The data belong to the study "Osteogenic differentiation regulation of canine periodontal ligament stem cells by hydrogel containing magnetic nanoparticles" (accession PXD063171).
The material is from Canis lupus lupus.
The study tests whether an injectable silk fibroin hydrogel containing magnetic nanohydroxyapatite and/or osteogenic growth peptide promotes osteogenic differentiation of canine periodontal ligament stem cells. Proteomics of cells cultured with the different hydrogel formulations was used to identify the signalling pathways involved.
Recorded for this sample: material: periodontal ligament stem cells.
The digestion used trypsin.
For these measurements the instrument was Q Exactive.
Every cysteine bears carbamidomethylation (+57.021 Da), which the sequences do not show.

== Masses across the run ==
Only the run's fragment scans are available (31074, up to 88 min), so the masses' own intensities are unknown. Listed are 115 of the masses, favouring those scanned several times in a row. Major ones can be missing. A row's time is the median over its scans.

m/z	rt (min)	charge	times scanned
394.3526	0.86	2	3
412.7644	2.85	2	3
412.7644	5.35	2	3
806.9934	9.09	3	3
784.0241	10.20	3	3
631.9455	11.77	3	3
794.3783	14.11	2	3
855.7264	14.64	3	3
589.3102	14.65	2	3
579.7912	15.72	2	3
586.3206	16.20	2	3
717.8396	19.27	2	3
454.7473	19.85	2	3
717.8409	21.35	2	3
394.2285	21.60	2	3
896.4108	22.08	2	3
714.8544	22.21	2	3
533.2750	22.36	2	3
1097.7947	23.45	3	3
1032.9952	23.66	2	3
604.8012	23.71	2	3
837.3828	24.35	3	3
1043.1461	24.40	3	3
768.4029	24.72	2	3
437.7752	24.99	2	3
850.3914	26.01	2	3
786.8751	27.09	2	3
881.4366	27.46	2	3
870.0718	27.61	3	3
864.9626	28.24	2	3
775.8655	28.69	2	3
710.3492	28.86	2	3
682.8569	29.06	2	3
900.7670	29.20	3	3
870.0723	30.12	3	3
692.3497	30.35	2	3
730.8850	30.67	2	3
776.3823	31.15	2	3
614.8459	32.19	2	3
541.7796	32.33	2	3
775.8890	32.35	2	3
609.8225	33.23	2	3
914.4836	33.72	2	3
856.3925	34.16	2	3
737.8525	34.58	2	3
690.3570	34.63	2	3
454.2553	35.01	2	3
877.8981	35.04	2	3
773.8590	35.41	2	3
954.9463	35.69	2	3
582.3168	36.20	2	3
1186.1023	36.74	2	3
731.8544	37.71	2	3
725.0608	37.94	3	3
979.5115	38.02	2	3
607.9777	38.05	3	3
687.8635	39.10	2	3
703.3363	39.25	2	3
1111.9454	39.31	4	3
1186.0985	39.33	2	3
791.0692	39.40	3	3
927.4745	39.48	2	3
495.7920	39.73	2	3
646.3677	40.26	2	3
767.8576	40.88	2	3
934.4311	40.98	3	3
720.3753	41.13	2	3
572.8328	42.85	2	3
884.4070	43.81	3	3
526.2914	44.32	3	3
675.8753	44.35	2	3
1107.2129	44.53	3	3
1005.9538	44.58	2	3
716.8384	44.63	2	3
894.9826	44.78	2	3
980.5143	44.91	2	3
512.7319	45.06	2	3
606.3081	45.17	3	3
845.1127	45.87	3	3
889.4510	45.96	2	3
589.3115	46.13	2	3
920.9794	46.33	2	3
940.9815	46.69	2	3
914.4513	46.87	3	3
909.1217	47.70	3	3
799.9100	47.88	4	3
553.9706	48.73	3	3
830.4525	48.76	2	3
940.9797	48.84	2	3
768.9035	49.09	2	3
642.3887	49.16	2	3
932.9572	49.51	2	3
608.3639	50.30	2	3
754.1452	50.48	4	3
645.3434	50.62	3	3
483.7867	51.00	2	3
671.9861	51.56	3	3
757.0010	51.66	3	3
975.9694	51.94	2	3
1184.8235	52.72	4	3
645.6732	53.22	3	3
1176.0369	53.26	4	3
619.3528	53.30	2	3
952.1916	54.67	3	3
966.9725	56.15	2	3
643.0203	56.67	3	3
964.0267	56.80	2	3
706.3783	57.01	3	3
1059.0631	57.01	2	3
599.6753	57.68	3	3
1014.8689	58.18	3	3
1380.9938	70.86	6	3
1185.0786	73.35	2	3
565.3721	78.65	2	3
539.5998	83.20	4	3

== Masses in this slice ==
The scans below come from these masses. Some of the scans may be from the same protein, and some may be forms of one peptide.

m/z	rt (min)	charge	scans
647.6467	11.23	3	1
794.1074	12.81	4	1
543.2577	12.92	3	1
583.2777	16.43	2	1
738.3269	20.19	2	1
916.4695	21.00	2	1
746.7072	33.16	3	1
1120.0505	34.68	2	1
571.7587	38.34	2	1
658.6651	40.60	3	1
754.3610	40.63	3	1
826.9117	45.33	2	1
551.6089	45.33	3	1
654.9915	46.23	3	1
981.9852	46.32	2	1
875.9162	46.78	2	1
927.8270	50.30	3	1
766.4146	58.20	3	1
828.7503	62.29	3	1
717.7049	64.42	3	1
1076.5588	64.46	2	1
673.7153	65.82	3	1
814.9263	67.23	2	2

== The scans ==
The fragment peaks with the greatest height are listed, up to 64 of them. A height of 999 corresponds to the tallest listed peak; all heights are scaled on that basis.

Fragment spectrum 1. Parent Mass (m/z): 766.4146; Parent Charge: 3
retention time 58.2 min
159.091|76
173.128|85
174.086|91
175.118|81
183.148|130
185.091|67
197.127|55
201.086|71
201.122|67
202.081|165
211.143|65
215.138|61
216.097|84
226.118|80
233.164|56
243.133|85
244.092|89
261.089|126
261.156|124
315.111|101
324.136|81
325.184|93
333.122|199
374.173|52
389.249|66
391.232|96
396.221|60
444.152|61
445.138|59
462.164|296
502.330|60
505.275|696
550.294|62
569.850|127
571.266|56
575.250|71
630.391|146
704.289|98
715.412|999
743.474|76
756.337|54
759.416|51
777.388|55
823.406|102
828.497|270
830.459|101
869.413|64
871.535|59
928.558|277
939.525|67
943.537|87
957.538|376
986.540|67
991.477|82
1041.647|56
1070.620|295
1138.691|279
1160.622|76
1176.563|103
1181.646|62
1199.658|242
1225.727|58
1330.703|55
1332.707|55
Peak labels: 175.118 = y1 +R, 389.249 = y3 +TI, 502.330 = y4 +L, 630.391 = y5 +Q, 743.474 = y6 +I, 871.535 = y7 +Q, 928.558 = y8 +G, 1041.647 = y9 +L, 1138.691 = y10 +P, 569.850 = y10^2+, 1225.727 = y11 +S, 756.337 = b7-18, 869.413 = b8-18
Interpretation: QLENGMTLGQSPLGQIQLTIR
Match confidence: very high
Protein: Extended synaptotagmin-2 (A0A8C0SML7)

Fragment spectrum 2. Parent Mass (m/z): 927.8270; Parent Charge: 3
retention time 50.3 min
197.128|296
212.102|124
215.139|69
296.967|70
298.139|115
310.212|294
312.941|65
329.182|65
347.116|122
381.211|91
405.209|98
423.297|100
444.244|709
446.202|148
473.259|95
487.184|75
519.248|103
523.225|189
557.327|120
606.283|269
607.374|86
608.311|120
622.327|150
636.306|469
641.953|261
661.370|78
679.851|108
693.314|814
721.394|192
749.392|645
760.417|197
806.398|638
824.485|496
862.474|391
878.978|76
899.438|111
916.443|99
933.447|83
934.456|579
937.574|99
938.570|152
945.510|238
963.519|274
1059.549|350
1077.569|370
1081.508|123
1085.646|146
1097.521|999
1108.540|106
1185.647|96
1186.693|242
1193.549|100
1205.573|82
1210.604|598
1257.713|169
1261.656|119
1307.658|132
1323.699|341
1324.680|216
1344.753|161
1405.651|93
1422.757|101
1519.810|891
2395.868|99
Peak labels: 405.209 = y3 +ETR, 519.248 = y4 +N, 606.283 = y5 +S, 693.314 = y6 +S, 806.398 = y7 +I, 934.456 = y8 +Q, 1097.521 = y9 +Y, 1210.604 = y10 +I, 1323.699 = y11 +L, 1422.757 = y12 +V, 1519.810 = y13 +P, 523.225 = b5, 636.306 = b6 +L, 749.392 = b7 +I, 862.474 = b8 +L, 963.519 = b9 +T, 1077.569 = b10 +N, 1261.656 = b12 +PS, 679.851 = b13^2+ +P, 916.443 = y8-18, 945.510 = b9-18, 473.259 = b9-18^2+, 1059.549 = b10-18, 622.327 = b12-18^2+, 608.311 = a6, 721.394 = a7, 197.128 = internal PV, 212.102 = internal NP, 215.139 = internal LT, 310.212 = internal PVL, 329.182 = internal LTN, 381.211 = internal PSPV, 423.297 = internal PVLI
Interpretation: ANHAELILTNPSPVLIYQISSNETR at M+1
Match confidence: very high
Protein: Squalene monooxygenase (SQLE, A0A8C0MWQ3)

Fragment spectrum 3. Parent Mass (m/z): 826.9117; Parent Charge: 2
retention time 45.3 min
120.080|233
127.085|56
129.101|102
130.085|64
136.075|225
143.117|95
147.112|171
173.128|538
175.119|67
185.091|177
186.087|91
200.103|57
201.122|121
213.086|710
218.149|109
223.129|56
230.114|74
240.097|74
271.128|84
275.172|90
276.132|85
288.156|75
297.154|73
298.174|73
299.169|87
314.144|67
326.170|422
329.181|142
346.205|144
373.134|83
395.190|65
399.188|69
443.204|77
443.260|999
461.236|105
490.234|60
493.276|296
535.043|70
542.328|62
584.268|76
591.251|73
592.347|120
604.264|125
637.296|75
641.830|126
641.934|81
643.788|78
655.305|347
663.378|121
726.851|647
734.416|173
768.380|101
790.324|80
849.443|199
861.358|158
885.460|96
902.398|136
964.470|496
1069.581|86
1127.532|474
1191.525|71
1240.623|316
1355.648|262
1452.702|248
Peak labels: 147.112 = y1 +K, 218.149 = y2 +A, 346.205 = y3 +Q, 493.276 = y4 +F, 592.347 = y5 +V, 663.378 = y6 +A, 734.416 = y7 +A, 849.443 = y8 +D, 964.470 = y9 +D, 1127.532 = y10 +Y, 1240.623 = y11 +L, 1355.648 = y12 +D, 1452.702 = y13 +P, 726.851 = y13^2+, 201.122 = b2 +SI, 298.174 = b3 +P, 129.101 = y1-18, 130.085 = y1-17, 329.181 = y3-17, 395.190 = b4-18, 173.128 = a2, 185.091 = internal PD-28, 200.103 = internal QA, 213.086 = internal PD, 276.132 = internal FQ, 326.170 = internal IPD, 373.134 = internal DDAA, 120.080 = immonium F, 136.075 = immonium Y
Interpretation: SIPDLYDDAAVFQAK
Match confidence: very high
Protein: Squalene monooxygenase (SQLE, A0A8C0MWQ3)

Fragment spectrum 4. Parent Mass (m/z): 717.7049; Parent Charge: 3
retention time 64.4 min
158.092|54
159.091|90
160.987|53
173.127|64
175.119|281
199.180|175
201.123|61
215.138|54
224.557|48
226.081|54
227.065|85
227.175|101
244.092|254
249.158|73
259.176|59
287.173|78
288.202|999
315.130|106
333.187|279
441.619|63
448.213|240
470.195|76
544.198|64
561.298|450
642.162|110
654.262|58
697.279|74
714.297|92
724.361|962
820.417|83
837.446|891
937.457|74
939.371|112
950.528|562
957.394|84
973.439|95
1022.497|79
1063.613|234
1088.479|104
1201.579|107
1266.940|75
Peak labels: 175.119 = y1 +R, 333.187 = y3 +SA, 448.213 = y4 +D, 561.298 = y5 +L, 724.361 = y6 +Y, 837.446 = y7 +L, 950.528 = y8 +I, 1063.613 = y9 +L, 244.092 = b2 +DQ, 315.130 = b3 +A, 544.198 = b5 +ND, 714.297 = b7 +GL, 1088.479 = b11, 158.092 = y1-17, 820.417 = y7-17, 226.081 = b2-18, 227.065 = b2-17, 697.279 = b7-17, 957.394 = b10-18, 173.127 = internal LS-28, 199.180 = internal LL-28, 201.123 = internal LS, 227.175 = internal LL
Interpretation: DQANDGLSSSLLILYLDSAR
Match confidence: very high
Protein: Extended synaptotagmin-2 (A0A8C0SML7)

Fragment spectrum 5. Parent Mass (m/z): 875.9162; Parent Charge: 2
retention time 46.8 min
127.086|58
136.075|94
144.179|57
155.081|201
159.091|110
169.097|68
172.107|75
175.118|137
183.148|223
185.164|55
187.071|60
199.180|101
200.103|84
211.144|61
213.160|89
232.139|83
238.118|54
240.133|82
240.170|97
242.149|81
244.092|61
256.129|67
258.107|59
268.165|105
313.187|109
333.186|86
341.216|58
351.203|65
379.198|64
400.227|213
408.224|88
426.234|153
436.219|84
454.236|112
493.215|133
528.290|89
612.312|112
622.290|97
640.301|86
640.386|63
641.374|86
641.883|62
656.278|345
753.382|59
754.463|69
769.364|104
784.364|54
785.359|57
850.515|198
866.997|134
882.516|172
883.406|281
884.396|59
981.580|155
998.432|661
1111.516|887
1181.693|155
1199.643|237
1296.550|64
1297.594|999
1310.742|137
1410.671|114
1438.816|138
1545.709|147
Peak labels: 175.118 = y1 +R, 232.139 = y2 +G, 333.186 = y3 +T, 493.215 = y4 +C, 656.278 = y5 +Y, 769.364 = y6 +I, 883.406 = y7 +N, 998.432 = y8 +D, 1111.516 = y9 +L, 1297.594 = y10 +W, 1410.671 = y11 +I, 187.071 = b2 +GE, 244.092 = b3 +G, 640.301 = b6 +PIW, 753.382 = b7 +L, 436.219 = b5-18, 622.290 = b6-18, 612.312 = a6, 127.086 = internal GP-28, 155.081 = internal GP, 183.148 = internal PI-28, 211.144 = internal PI, 268.165 = internal GPI, 136.075 = immonium Y, 159.091 = immonium W
Interpretation: GEGPIWLDNIYCTGR
Match confidence: very high
Protein: Lysyl oxidase homolog (LOXL2, A0A8I3NSB7)

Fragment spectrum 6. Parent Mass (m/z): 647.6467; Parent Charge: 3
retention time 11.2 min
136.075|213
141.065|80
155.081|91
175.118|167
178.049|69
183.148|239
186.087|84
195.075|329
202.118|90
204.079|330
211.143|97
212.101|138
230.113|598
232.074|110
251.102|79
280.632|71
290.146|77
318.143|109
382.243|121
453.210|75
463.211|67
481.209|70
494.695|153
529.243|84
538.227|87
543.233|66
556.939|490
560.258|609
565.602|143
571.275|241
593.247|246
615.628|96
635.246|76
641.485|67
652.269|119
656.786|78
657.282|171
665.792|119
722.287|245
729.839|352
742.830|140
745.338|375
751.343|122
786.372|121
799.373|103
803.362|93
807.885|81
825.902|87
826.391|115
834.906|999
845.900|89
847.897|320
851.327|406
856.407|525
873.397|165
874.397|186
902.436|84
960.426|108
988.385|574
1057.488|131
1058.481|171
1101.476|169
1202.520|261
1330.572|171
Peak labels: 175.118 = y1 +R, 593.247 = y5, 722.287 = y6 +E, 851.327 = y7 +E, 988.385 = y8 +H, 494.695 = y8^2+, 1101.476 = y9 +I, 1202.520 = y10 +T, 1330.572 = y11 +Q, 665.792 = y11^2+, 751.343 = y12^2+ +K(carb), 807.885 = y13^2+ +L, 856.407 = y14^2+ +P, 571.275 = y14^3+, 230.113 = b2 +TQ, 656.786 = y11-18^2+, 657.282 = y11-17^2+, 742.830 = y12-17^2+, 799.373 = y13-17^2+, 847.897 = y14-17^2+, 212.101 = b2-18, 202.118 = a2, 382.243 = internal PLK(carb)
Interpretation: TQPLK(carb)QTIHEEGCNSR
Match confidence: high
Protein: Gremlin-1 (A0A8C0NVF3)

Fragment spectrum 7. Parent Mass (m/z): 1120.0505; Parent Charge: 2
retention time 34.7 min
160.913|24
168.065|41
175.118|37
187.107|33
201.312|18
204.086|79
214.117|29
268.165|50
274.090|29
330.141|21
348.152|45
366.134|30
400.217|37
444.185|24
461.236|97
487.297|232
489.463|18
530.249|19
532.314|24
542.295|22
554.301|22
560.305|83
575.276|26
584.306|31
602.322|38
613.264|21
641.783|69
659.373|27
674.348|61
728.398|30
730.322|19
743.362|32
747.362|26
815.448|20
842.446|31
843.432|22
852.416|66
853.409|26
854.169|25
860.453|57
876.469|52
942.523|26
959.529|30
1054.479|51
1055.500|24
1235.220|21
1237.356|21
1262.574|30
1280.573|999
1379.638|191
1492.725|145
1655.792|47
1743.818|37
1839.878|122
Peak labels: 175.118 = y1 +R, 487.297 = y4 +NVV, 602.322 = y5 +N(deam), 852.416 = y7 +YS, 1054.479 = y9 +SD, 1280.573 = y11 +PE, 1379.638 = y12 +V, 1492.725 = y13 +L, 1655.792 = y14 +Y, 1839.878 = y16 +PS, 187.107 = b2 +VS, 400.217 = b4 +VN, 584.306 = b6 +PS, 747.362 = b7 +Y, 860.453 = b8 +L, 959.529 = b9 +V, 1262.574 = y11-18, 268.165 = b3-18, 842.446 = b8-18, 843.432 = b8-17, 214.117 = internal VN, 348.152 = internal PSY, 461.236 = internal PSYL, 560.305 = internal PSYLV
Interpretation: VSVNPSYLVPESDYSN(deam)NVVR
Match confidence: high
Protein: Lysyl oxidase homolog (LOX, A0A8C0Q980)

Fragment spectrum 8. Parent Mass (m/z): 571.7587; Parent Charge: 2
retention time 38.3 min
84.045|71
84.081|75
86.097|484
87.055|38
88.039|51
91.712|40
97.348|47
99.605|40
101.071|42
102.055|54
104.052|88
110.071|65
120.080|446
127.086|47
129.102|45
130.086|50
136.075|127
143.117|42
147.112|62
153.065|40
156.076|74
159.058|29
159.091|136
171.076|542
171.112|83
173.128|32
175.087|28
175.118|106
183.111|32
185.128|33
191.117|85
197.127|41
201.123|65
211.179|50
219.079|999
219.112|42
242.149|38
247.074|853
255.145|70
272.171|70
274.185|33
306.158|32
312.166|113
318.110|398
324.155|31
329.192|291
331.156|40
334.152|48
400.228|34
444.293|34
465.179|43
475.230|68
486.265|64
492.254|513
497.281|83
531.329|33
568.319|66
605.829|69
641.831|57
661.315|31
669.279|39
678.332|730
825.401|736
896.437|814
Peak labels: 175.118 = y1 +R, 272.171 = y2 +P, 329.192 = y3 +G, 492.254 = y4 +Y, 678.332 = y5 +W, 825.401 = y6 +F, 896.437 = y7 +A, 247.074 = b2 +DM, 318.110 = b3 +A, 465.179 = b4 +F, 255.145 = y2-17, 312.166 = y3-17, 475.230 = y4-17, 331.156 = y5-17^2+, 88.039 = a1, 219.079 = a2, 191.117 = internal AF-28, 219.112 = internal AF, 306.158 = internal FW-28, 334.152 = internal FW, 104.052 = immonium M, 120.080 = immonium F, 136.075 = immonium Y, 159.091 = immonium W
Interpretation: DMAFWYGPR
Match confidence: very high
Protein: Heme oxygenase 1 (A0A8C0MMC9)

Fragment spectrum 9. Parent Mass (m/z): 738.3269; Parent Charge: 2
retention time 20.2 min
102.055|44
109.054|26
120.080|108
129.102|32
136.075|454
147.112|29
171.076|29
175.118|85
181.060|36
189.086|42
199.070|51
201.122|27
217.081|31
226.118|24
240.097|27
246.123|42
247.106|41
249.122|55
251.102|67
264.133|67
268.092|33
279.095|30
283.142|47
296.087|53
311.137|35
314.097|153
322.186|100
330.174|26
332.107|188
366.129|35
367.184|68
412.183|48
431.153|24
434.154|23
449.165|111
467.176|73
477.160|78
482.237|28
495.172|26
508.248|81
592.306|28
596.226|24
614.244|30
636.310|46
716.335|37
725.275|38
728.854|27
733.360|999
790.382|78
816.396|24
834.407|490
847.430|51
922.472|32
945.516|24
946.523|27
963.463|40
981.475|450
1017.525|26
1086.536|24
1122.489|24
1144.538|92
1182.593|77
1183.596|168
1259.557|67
Peak labels: 175.118 = y1 +R, 322.186 = y2 +F, 508.248 = y4 +GE, 636.310 = y5 +Q, 733.360 = y6 +P, 367.184 = y6^2+, 834.407 = y7 +T, 981.475 = y8 +F, 1144.538 = y9 +Y, 1259.557 = y10 +D, 217.081 = b2 +ES, 332.107 = b3 +D, 495.172 = b4 +Y, 716.335 = y6-17, 816.396 = y7-18, 963.463 = y8-18, 482.237 = y8-18^2+, 199.070 = b2-18, 314.097 = b3-18, 477.160 = b4-18, 725.275 = b6-18, 102.055 = a1, 189.086 = a2, 467.176 = a4, 226.118 = internal PQ, 249.122 = internal FT, 251.102 = internal DY-28, 279.095 = internal DY, 283.142 = internal YF-28, 311.137 = internal YF, 366.129 = internal SDY, 412.183 = internal YFT, 120.080 = immonium F, 136.075 = immonium Y
Interpretation: ESDYFTPQGEFR
Match confidence: very high
Protein: Dolichyl-diphosphooligosaccharide--protein glycosyltransferase subunit STT3B (STT3B, E2RG47)

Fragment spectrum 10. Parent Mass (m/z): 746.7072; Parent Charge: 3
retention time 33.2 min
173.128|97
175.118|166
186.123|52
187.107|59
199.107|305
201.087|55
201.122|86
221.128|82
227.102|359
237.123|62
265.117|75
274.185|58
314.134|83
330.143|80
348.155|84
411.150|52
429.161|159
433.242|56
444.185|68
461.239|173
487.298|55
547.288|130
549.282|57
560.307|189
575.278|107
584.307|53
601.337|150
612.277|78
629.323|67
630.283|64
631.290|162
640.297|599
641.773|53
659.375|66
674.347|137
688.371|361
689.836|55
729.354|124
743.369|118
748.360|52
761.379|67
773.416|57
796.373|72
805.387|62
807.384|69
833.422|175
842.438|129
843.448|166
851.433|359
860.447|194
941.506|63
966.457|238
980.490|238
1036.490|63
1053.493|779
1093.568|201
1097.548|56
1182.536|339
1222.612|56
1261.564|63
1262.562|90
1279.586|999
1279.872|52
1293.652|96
Against scan 7, this peptide measures about 0.99 Da lighter. The peaks in common include scan 7's b2, b6, b8, y1 and y4. Shifted by that mass: that scan's y5 to 601.337, y7 to 851.433, y9 to 1053.493, y11 to 1279.586.
Peak labels: 175.118 = y1 +R, 274.185 = y2 +V, 487.298 = y4 +NV, 601.337 = y5 +N, 688.371 = y6 +S, 851.433 = y7 +Y, 966.457 = y8 +D, 1053.493 = y9 +S, 1182.536 = y10 +E, 1279.586 = y11 +P, 640.297 = y11^2+, 689.836 = y12^2+ +V, 187.107 = b2 +VS, 584.307 = b6, 860.447 = b8 +YL, 833.422 = y7-18, 1262.562 = y11-17, 631.290 = y11-18^2+, 729.354 = b7-18, 842.438 = b8-18, 941.506 = b9-18, 199.107 = internal PE-28, 227.102 = internal PE, 314.134 = internal PES, 330.143 = internal PSY-18, 348.155 = internal PSY, 429.161 = internal PESD, 461.239 = internal PSYL, 560.307 = internal PSYLV
Interpretation: VSVNPSYLVPESDYSNNVVR
Match confidence: very high
Protein: Lysyl oxidase homolog (LOX, A0A8C0Q980)

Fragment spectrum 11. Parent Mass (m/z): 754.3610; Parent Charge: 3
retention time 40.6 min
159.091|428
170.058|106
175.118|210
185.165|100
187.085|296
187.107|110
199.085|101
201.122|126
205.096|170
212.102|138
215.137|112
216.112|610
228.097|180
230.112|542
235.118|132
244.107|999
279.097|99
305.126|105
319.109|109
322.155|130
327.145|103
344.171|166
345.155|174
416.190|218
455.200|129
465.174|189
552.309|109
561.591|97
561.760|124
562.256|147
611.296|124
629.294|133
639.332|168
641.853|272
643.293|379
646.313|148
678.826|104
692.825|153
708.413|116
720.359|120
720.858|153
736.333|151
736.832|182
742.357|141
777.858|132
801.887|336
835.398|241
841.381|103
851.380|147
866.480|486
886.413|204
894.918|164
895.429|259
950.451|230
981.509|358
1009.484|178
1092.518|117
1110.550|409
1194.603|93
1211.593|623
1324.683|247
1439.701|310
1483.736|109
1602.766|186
Peak labels: 552.309 = y5, 708.413 = y6 +R, 866.480 = y8 +GT, 981.509 = y9 +D, 1110.550 = y10 +E, 1211.593 = y11 +T, 1324.683 = y12 +L, 1439.701 = y13 +D, 720.359 = y13^2+, 1602.766 = y14 +Y, 801.887 = y14^2+, 894.918 = y15^2+ +W, 1009.484 = y17^2+ +TQ, 244.107 = b2 +GW, 345.155 = b3 +T, 201.122 = y2-18, 886.413 = y15-17^2+, 950.451 = y16-17^2+, 327.145 = b3-18, 455.200 = b4-18, 216.112 = a2, 212.102 = internal TQ-18, 215.137 = internal LT, 230.112 = internal TQ, 235.118 = internal PH, 279.097 = internal YD, 416.190 = internal WTQ, 465.174 = internal WYD, 159.091 = immonium W, 720.858 = y13^2+ isotope
Interpretation: GWTQWYDLTEDGTRPHVVT
Match confidence: very high
Protein: Extended synaptotagmin-2 (A0A8C0SML7)

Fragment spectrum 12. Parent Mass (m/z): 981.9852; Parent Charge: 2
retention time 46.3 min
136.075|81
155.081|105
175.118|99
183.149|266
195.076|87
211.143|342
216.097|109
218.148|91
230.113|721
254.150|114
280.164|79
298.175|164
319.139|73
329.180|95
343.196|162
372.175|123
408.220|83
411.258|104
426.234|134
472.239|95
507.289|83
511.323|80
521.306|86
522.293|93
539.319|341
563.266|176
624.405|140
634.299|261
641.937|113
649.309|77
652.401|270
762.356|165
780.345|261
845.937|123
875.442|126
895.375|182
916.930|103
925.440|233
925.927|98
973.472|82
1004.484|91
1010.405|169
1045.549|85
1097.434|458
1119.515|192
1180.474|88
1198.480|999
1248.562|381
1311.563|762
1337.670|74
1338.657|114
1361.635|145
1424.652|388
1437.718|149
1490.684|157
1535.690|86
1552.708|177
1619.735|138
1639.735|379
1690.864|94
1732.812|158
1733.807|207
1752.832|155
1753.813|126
Peak labels: 175.118 = y1 +R, 649.309 = y5, 780.345 = y6 +M, 895.375 = y7 +D, 1010.405 = y8 +D, 1097.434 = y9 +S, 1198.480 = y10 +T, 1311.563 = y11 +L, 1424.652 = y12 +L, 1552.708 = y13 +Q, 1639.735 = y14 +S, 1752.832 = y15 +L, 925.440 = y16^2+ +P, 211.143 = b2 +IP, 411.258 = b4 +LS, 539.319 = b5 +Q, 652.401 = b6 +L, 1180.474 = y10-18, 1535.690 = y13-17, 916.930 = y16-17^2+, 521.306 = b5-18, 522.293 = b5-17, 183.149 = a2, 511.323 = a5, 624.405 = a6, 973.472 = prec-17^2+, 216.097 = internal SQ, 280.164 = internal PLS-18, 298.175 = internal PLS, 329.180 = internal LSQ, 426.234 = internal PLSQ
Interpretation: IPLSQLLTSDDMTMNQR
Match confidence: very high
Protein: Extended synaptotagmin-2 (A0A8C0SML7)
Probable co-eluting peptide: TQLEELEDELQATEDAK/2 at m/z 981.46, with 218.148 = y2, 230.113 = b2, 343.196 = b3, 472.239 = b4, 563.266 = y5, 634.299 = y6, 762.356 = y7, 875.442 = y8, 1004.484 = y9, 1119.515 = y10, 1248.562 = y11, 1361.635 = y12, 1490.684 = y13, 1619.735 = y14, 1732.812 = y15

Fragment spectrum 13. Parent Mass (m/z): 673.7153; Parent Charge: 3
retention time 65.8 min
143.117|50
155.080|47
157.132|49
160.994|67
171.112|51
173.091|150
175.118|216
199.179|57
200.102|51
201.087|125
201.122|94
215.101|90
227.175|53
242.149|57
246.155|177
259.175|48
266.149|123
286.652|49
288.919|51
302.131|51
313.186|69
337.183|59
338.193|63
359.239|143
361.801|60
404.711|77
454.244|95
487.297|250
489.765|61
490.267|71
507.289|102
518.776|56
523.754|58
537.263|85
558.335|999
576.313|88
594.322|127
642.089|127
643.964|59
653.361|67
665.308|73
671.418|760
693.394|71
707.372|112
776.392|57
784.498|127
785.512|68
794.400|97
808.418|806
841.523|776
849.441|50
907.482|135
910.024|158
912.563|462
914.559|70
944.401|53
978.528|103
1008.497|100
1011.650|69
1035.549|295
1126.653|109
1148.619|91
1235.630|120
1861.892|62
Peak labels: 175.118 = y1 +R, 246.155 = y2 +A, 359.239 = y3 +L, 487.297 = y4 +Q, 558.335 = y5 +A, 671.418 = y6 +L, 784.498 = y7 +L, 841.523 = y8 +G, 912.563 = y9 +A, 1126.653 = y11 +DV, 910.024 = y19^2+, 201.087 = b2 +AE, 537.263 = b6, 707.372 = b8 +GL, 794.400 = b9 +S, 1008.497 = b11 +VD, 1235.630 = b14 +VAG, 776.392 = b9-18, 173.091 = a2, 143.117 = internal GL-28, 171.112 = internal GL, 199.179 = internal LL-28, 200.102 = internal AQ, 201.122 = internal LS, 215.101 = internal VD, 227.175 = internal LL, 242.149 = internal QL, 266.149 = internal PPA, 313.186 = internal LAQ, 507.289 = internal PPAAGL
Interpretation: AEPPAAGLSVDVAGLLAQLAR
Match confidence: very high
Protein: Extended synaptotagmin-2 (A0A8C0SML7)

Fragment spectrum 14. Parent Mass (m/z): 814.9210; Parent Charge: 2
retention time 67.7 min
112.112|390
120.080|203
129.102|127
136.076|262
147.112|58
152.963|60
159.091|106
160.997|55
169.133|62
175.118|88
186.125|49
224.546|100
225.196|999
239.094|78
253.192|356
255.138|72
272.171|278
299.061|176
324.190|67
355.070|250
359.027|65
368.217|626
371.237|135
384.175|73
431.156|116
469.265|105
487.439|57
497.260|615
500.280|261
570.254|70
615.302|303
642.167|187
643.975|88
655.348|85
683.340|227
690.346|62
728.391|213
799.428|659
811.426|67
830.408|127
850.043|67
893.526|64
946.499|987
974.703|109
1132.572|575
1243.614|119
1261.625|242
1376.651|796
Peak labels: 175.118 = y1 +R, 272.171 = y2 +P, 371.237 = y3 +V, 500.280 = y4 +E, 615.302 = y5 +D, 728.391 = y6 +L, 799.428 = y7 +A, 946.499 = y8 +F, 1132.572 = y9 +W, 1261.625 = y10 +E, 1376.651 = y11 +D, 253.192 = b2 +(+26)-LL, 368.217 = b3 +D, 497.260 = b4 +E, 683.340 = b5 +W, 830.408 = b6 +F, 1243.614 = y10-18, 112.112 = a1, 225.196 = a2, 469.265 = a4, 431.156 = internal DEW, 120.080 = immonium F, 159.091 = immonium W
Interpretation: (+26)-LLDEWFALDEVPR
Match confidence: high
Protein: Extended synaptotagmin-2 (A0A8C0SML7)

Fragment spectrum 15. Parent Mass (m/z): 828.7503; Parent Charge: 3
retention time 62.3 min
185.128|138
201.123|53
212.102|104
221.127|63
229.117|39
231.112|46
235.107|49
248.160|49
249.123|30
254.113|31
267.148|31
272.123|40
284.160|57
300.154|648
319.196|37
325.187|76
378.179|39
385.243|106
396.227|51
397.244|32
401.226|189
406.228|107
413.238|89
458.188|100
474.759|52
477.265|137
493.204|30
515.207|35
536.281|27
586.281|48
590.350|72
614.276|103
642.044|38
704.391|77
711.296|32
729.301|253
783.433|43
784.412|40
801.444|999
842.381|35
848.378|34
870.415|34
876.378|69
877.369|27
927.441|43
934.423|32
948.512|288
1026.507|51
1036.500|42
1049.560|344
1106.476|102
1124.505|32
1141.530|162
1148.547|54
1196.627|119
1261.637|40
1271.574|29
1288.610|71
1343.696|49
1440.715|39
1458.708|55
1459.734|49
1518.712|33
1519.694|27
Peak labels: 248.160 = y2 +TK, 319.196 = y3 +A, 406.228 = y4 +S, 477.265 = y5 +A, 590.350 = y6 +I, 704.391 = y7 +N, 801.444 = y8 +P, 401.226 = y8^2+, 948.512 = y9 +F, 474.759 = y9^2+, 1049.560 = y10 +T, 1196.627 = y11 +F, 1343.696 = y12 +F, 1036.500 = y20^2+, 185.128 = b2 +AL, 300.154 = b3 +D, 413.238 = b4 +L, 870.415 = b9, 927.441 = b10 +G, 1026.507 = b11 +V, 1141.530 = b12 +D, 1288.610 = b13 +F, 783.433 = y8-18, 784.412 = y8-17, 1440.715 = y13-18, 1518.712 = b15-18, 385.243 = a4, 201.123 = internal LD-28, 212.102 = internal PN, 221.127 = internal FT-28, 229.117 = internal LD, 231.112 = internal FT-18, 249.123 = internal FT, 254.113 = internal PSS-18, 272.123 = internal PSS, 325.187 = internal PNI, 458.188 = internal PSSGE, 515.207 = internal PSSGEG
Interpretation: ALDLPSSGEGVDFFTFPNIASATK
Match confidence: very high
Protein: Heme oxygenase 1 (A0A8C0MMC9)

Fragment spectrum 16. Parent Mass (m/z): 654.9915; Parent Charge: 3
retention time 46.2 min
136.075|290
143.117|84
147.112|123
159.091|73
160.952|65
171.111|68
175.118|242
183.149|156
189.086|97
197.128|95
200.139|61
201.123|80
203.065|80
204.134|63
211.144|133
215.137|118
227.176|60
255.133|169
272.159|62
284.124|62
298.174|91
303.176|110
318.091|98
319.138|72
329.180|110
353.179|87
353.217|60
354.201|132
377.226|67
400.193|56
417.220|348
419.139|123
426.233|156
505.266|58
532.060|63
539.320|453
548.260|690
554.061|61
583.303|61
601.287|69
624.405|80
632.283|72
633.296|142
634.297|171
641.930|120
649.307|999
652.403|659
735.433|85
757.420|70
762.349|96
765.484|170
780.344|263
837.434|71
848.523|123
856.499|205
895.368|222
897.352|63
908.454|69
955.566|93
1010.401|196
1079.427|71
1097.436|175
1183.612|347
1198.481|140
Same neutral mass as scan 12, in a different charge state and at about the same time. Shared peaks include scan 12's b6, y1, y5, y6, y7, y8, y9 and y10.
Peak labels: 175.118 = y1 +R, 303.176 = y2 +Q, 417.220 = y3 +N, 548.260 = y4 +M, 649.307 = y5 +T, 780.344 = y6 +M, 895.368 = y7 +D, 1010.401 = y8 +D, 1097.436 = y9 +S, 1198.481 = y10 +T, 211.144 = b2 +IP, 539.320 = b5 +LSQ, 652.403 = b6 +L, 765.484 = b7 +L, 1183.612 = b11, 400.193 = y3-17, 632.283 = y5-17, 1079.427 = y9-18, 848.523 = b8-18, 183.149 = a2, 624.405 = a6, 189.086 = internal TS, 197.128 = internal LT-18, 201.123 = internal LS, 203.065 = internal SD, 215.137 = internal LT, 227.176 = internal LL, 298.174 = internal PLS, 318.091 = internal SDD, 329.180 = internal LSQ, 419.139 = internal TSDD, 426.233 = internal PLSQ
Interpretation: IPLSQLLTSDDMTMNQR
Match confidence: very high
Protein: Extended synaptotagmin-2 (A0A8C0SML7)

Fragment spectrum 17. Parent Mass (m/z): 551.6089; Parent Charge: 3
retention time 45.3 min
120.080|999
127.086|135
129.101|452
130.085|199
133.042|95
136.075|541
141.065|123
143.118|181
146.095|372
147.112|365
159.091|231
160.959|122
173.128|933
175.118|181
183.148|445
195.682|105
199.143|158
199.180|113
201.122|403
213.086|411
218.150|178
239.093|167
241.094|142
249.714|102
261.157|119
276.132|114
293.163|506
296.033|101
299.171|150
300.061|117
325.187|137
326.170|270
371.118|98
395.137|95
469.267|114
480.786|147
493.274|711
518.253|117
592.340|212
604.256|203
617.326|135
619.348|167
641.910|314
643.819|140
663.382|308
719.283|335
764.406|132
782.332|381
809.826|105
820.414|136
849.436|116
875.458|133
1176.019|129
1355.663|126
Same neutral mass as scan 3, at another charge and at about the same time. Shared peaks include that scan's b2, y1, y2, y4, y5, y6, y8 and y12.
Peak labels: 147.112 = y1 +K, 218.150 = y2 +A, 493.274 = y4 +FQ, 592.340 = y5 +V, 663.382 = y6 +A, 849.436 = y8 +DA, 1355.663 = y12, 201.122 = b2 +SI, 129.101 = y1-18, 130.085 = y1-17, 173.128 = a2, 326.170 = internal IPD, 604.256 = internal PDLYD, 719.283 = internal PDLYDD, 120.080 = immonium F, 136.075 = immonium Y
Interpretation: SIPDLYDDAAVFQAK
Match confidence: very high
Protein: Squalene monooxygenase (SQLE, A0A8C0MWQ3)

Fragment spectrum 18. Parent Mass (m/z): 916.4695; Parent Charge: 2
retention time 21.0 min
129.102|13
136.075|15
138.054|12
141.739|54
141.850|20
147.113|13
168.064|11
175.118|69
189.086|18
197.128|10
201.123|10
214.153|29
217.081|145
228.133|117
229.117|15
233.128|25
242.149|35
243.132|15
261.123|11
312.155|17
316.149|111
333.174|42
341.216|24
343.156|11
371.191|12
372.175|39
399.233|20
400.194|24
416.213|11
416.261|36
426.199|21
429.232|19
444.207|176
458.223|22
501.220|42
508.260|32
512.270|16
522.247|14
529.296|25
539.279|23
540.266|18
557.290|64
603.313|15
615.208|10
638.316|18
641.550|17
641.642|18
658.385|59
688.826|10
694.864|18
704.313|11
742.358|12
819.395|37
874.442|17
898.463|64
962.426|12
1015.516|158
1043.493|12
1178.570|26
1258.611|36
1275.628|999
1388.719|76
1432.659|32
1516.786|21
Peak labels: 175.118 = y1 +R, 603.313 = y5, 819.395 = y7 +SE, 1015.516 = y9 +PV, 508.260 = y9^2+, 1178.570 = y10 +Y, 1275.628 = y11 +P, 638.316 = y11^2+, 1388.719 = y12 +I, 694.864 = y12^2+, 1516.786 = y13 +Q, 217.081 = b2 +SE, 316.149 = b3 +V, 444.207 = b4 +Q, 557.290 = b5 +I, 1258.611 = y11-17, 426.199 = b4-18, 539.279 = b5-18, 540.266 = b5-17, 189.086 = a2, 416.213 = a4, 529.296 = a5, 197.128 = internal PV, 201.123 = internal EV-28, 214.153 = internal QI-28, 228.133 = internal VQ, 229.117 = internal EV, 233.128 = internal PY-28, 242.149 = internal QI, 261.123 = internal PY, 341.216 = internal VQI, 136.075 = immonium Y
Interpretation: SEVQIPYPVSENSQVR
Match confidence: high
Protein: Squalene monooxygenase (SQLE, A0A8C0MWQ3)

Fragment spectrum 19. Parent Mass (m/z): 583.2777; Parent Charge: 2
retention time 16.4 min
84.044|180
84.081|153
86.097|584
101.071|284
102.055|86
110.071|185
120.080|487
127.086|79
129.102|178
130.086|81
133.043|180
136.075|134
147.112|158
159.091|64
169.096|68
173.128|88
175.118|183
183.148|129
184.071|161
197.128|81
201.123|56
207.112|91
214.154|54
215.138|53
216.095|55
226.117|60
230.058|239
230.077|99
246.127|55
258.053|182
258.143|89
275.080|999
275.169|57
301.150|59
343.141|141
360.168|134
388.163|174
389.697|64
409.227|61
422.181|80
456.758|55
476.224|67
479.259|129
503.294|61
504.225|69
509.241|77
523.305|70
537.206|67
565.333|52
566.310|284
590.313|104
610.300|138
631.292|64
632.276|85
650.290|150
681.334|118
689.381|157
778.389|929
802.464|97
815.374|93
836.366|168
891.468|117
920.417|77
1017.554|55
Peak labels: 147.112 = y1 +K, 275.169 = y2 +Q, 479.259 = y4 +GF, 610.300 = y5 +M, 681.334 = y6 +A, 778.389 = y7 +P, 389.697 = y7^2+, 891.468 = y8 +I, 275.080 = b2 +CN, 388.163 = b3 +I, 129.102 = y1-18, 130.086 = y1-17, 258.143 = y2-17, 258.053 = b2-17, 133.043 = a1, 360.168 = a3, 169.096 = internal PA, 504.225 = internal PAMGF, 84.044 = immonium Q-17, 84.081 = immonium K-17, 86.097 = immonium L/I, 101.071 = immonium Q, 120.080 = immonium F
Interpretation: CNIPAMGFQK
Match confidence: very high
Protein: Lysyl oxidase homolog (LOXL2, A0A8I3NSB7)

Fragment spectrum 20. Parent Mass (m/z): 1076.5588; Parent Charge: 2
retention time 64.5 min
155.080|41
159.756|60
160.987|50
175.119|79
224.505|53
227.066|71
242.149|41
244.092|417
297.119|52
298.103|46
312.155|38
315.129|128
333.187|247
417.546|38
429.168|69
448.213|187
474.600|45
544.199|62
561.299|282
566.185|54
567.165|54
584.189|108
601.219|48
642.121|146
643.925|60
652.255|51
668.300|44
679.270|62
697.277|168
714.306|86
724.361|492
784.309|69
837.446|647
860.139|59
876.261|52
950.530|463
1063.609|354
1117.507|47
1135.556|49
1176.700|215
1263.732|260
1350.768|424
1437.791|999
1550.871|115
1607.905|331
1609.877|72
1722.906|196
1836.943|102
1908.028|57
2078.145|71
Peak labels: 175.119 = y1 +R, 333.187 = y3 +SA, 448.213 = y4 +D, 561.299 = y5 +L, 724.361 = y6 +Y, 837.446 = y7 +L, 950.530 = y8 +I, 1063.609 = y9 +L, 1176.700 = y10 +L, 1263.732 = y11 +S, 1350.768 = y12 +S, 1437.791 = y13 +S, 1550.871 = y14 +L, 1607.905 = y15 +G, 1722.906 = y16 +D, 1836.943 = y17 +N, 1908.028 = y18 +A, 244.092 = b2 +DQ, 315.129 = b3 +A, 429.168 = b4 +N, 544.199 = b5 +D, 601.219 = b6 +G, 714.306 = b7 +L, 227.066 = b2-17, 297.119 = b3-18, 298.103 = b3-17, 584.189 = b6-17, 697.277 = b7-17, 784.309 = b8-17
Interpretation: DQANDGLSSSLLILYLDSAR at M+1
Match confidence: high
Protein: Extended synaptotagmin-2 (A0A8C0SML7)

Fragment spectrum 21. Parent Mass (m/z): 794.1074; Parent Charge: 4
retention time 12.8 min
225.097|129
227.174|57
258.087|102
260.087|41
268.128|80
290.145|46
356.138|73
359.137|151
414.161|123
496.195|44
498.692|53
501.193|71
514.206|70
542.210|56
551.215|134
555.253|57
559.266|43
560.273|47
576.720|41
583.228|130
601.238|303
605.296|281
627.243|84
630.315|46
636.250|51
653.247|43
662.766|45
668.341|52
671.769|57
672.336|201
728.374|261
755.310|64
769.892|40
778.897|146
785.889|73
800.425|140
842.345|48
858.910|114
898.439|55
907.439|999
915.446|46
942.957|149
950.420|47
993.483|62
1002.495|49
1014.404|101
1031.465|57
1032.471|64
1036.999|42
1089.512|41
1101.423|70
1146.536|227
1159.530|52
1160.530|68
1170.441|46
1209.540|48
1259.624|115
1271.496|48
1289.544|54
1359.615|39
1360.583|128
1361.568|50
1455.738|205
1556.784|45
Peak labels: 290.145 = y2 +DR, 672.336 = y6, 800.425 = y7 +K, 915.446 = y8 +D, 1089.512 = y10 +SS, 1146.536 = y11 +G, 1259.624 = y12 +I, 630.315 = y12^2+, 1455.738 = y14 +PV, 728.374 = y14^2+, 1556.784 = y15 +T, 778.897 = y15^2+, 858.910 = y16^2+ +C, 907.439 = y17^2+ +P, 605.296 = y17^3+, 942.957 = y18^2+ +A, 993.483 = y19^2+ +T, 1036.999 = y20^2+ +S, 225.097 = b2 +SH, 356.138 = b3 +M, 514.206 = b5 +SA, 601.238 = b6 +S, 755.310 = b8 +PG, 842.345 = b9 +S, 1101.423 = b12 +GDS, 551.215 = b12^2+, 769.892 = y15-18^2+, 496.195 = b5-18, 583.228 = b6-18, 498.692 = b11-18^2+, 542.210 = b12-18^2+, 1170.441 = b13-18, 1271.496 = b14-18, 636.250 = b14-18^2+, 671.769 = b15-18^2+, 260.087 = internal SGD, 359.137 = internal PCT, 414.161 = internal PGSGD, 501.193 = internal PGSGDS, 668.341 = internal PCTPVI
Interpretation: SHMSASPGSGDSSTAPCTPVIGSSDKPGVEDR
Match confidence: very high
Protein: Extended synaptotagmin-2 (A0A8C0SML7)

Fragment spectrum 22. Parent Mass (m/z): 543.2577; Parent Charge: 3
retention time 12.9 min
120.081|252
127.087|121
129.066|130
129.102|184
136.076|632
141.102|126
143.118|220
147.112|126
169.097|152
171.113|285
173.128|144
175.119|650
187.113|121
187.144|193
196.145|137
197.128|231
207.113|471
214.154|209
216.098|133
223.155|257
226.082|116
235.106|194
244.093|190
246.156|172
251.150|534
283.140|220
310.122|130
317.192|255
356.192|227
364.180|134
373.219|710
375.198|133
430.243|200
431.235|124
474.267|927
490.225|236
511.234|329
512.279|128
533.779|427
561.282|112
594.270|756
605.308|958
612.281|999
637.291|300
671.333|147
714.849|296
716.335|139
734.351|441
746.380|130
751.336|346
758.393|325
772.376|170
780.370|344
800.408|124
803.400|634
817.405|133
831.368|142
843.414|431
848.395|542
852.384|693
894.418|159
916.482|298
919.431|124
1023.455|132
Peak labels: 175.119 = y1 +R, 373.219 = y3 +PT, 187.113 = y3^2+, 474.267 = y4 +T, 605.308 = y5 +M, 734.351 = y6 +E, 848.395 = y7 +N, 919.431 = y8 +A, 251.150 = b2 +HL, 511.234 = b4 +ME, 612.281 = b5 +T, 780.370 = b7 +PA, 894.418 = b8 +N, 1023.455 = b9 +E, 356.192 = y3-17, 716.335 = y6-18, 831.368 = y7-17, 364.180 = b3-18, 594.270 = b5-18, 223.155 = a2, 141.102 = internal PA-28, 169.097 = internal PA, 216.098 = internal NE-28, 226.082 = internal NE-18, 244.093 = internal NE, 283.140 = internal PAN
Interpretation: HLMETPANEMTPTR
Match confidence: very high
Protein: Cytosol aminopeptidase (LAP3, A0A8C0M6L4)

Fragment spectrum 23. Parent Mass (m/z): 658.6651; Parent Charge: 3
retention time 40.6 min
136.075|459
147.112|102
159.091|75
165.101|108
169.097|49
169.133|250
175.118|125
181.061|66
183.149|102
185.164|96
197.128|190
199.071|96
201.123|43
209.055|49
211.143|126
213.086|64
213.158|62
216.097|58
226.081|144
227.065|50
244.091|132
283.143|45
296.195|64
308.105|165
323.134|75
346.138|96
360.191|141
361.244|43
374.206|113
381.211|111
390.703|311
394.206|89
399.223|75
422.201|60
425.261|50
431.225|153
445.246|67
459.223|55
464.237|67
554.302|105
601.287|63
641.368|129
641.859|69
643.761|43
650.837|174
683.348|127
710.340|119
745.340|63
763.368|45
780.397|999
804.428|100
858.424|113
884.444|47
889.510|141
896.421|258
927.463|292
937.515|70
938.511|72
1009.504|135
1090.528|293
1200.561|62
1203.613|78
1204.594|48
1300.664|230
Peak labels: 175.118 = y1 +R, 425.261 = y3 +LH, 554.302 = y4 +E, 683.348 = y5 +E, 780.397 = y6 +P, 390.703 = y6^2+, 927.463 = y7 +F, 464.237 = y7^2+, 1090.528 = y8 +Y, 1203.613 = y9 +L, 1300.664 = y10 +P, 650.837 = y10^2+, 244.091 = b2 +EN, 884.444 = b8, 763.368 = y6-17, 226.081 = b2-18, 227.065 = b2-17, 323.134 = b3-18, 422.201 = b4-18, 216.097 = a2, 169.097 = internal AP, 169.133 = internal PV-28, 183.149 = internal PL-28, 197.128 = internal PV, 211.143 = internal PL, 360.191 = internal PVY, 374.206 = internal PLY, 431.225 = internal PVYA, 445.246 = internal YAPL, 641.368 = internal PVYAPL, 136.075 = immonium Y
Interpretation: ENPVYAPLYFPEELHR
Match confidence: very high
Protein: Heme oxygenase 1 (A0A8C0MMC9)

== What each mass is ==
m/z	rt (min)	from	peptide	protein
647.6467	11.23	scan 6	TQPLK(carb)QTIHEEGCNSR	Gremlin-1 (A0A8C0NVF3)
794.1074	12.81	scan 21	SHMSASPGSGDSSTAPCTPVIGSSDKPGVEDR	Extended synaptotagmin-2 (A0A8C0SML7)
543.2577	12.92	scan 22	HLMETPANEMTPTR	LAP3
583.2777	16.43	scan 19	CNIPAMGFQK	LOXL2
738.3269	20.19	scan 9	ESDYFTPQGEFR	STT3B
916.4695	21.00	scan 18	SEVQIPYPVSENSQVR	SQLE
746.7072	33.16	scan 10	VSVNPSYLVPESDYSNNVVR	LOX
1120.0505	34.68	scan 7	VSVNPSYLVPESDYSN(deam)NVVR	LOX
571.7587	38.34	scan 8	DMAFWYGPR	Heme oxygenase 1 (A0A8C0MMC9)
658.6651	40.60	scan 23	ENPVYAPLYFPEELHR	Heme oxygenase 1 (A0A8C0MMC9)
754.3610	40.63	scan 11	GWTQWYDLTEDGTRPHVVT	Extended synaptotagmin-2 (A0A8C0SML7)
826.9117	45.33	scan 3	SIPDLYDDAAVFQAK	SQLE
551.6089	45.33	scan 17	SIPDLYDDAAVFQAK	SQLE
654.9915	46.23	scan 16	IPLSQLLTSDDMTMNQR	Extended synaptotagmin-2 (A0A8C0SML7)
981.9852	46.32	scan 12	IPLSQLLTSDDMTMNQR	Extended synaptotagmin-2 (A0A8C0SML7)
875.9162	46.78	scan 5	GEGPIWLDNIYCTGR	LOXL2
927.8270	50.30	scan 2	ANHAELILTNPSPVLIYQISSNETR at M+1	SQLE
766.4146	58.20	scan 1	QLENGMTLGQSPLGQIQLTIR	Extended synaptotagmin-2 (A0A8C0SML7)
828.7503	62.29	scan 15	ALDLPSSGEGVDFFTFPNIASATK	Heme oxygenase 1 (A0A8C0MMC9)
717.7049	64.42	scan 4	DQANDGLSSSLLILYLDSAR	Extended synaptotagmin-2 (A0A8C0SML7)
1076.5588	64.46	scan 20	DQANDGLSSSLLILYLDSAR at M+1	Extended synaptotagmin-2 (A0A8C0SML7)
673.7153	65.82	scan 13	AEPPAAGLSVDVAGLLAQLAR	Extended synaptotagmin-2 (A0A8C0SML7)
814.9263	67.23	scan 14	(+26)-LLDEWFALDEVPR	Extended synaptotagmin-2 (A0A8C0SML7)

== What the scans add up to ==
- Scans 1, 4, 11, 12, 13, 14, 16, 20 and 21: 7 peptides of Extended synaptotagmin-2 (A0A8C0SML7). These scans cover residues 16-36, 402-414, 445-464, 591-607, 661-692, 752-772 and 880-898 of its 898 residues.
- Scans 2, 3, 17 and 18: 3 peptides of Squalene monooxygenase (SQLE, A0A8C0MWQ3). These scans cover residues 203-218, 318-342 and 436-450 of its 573 residues.
- Scans 5 and 19: 2 peptides of Lysyl oxidase homolog (LOXL2, A0A8I3NSB7). These scans cover residues 117-131 and 424-433 of its 786 residues.
- Scans 8, 15 and 23: 3 peptides of Heme oxygenase 1 (A0A8C0MMC9). These scans cover residues 159-174, 181-189 and 243-266 of its 377 residues.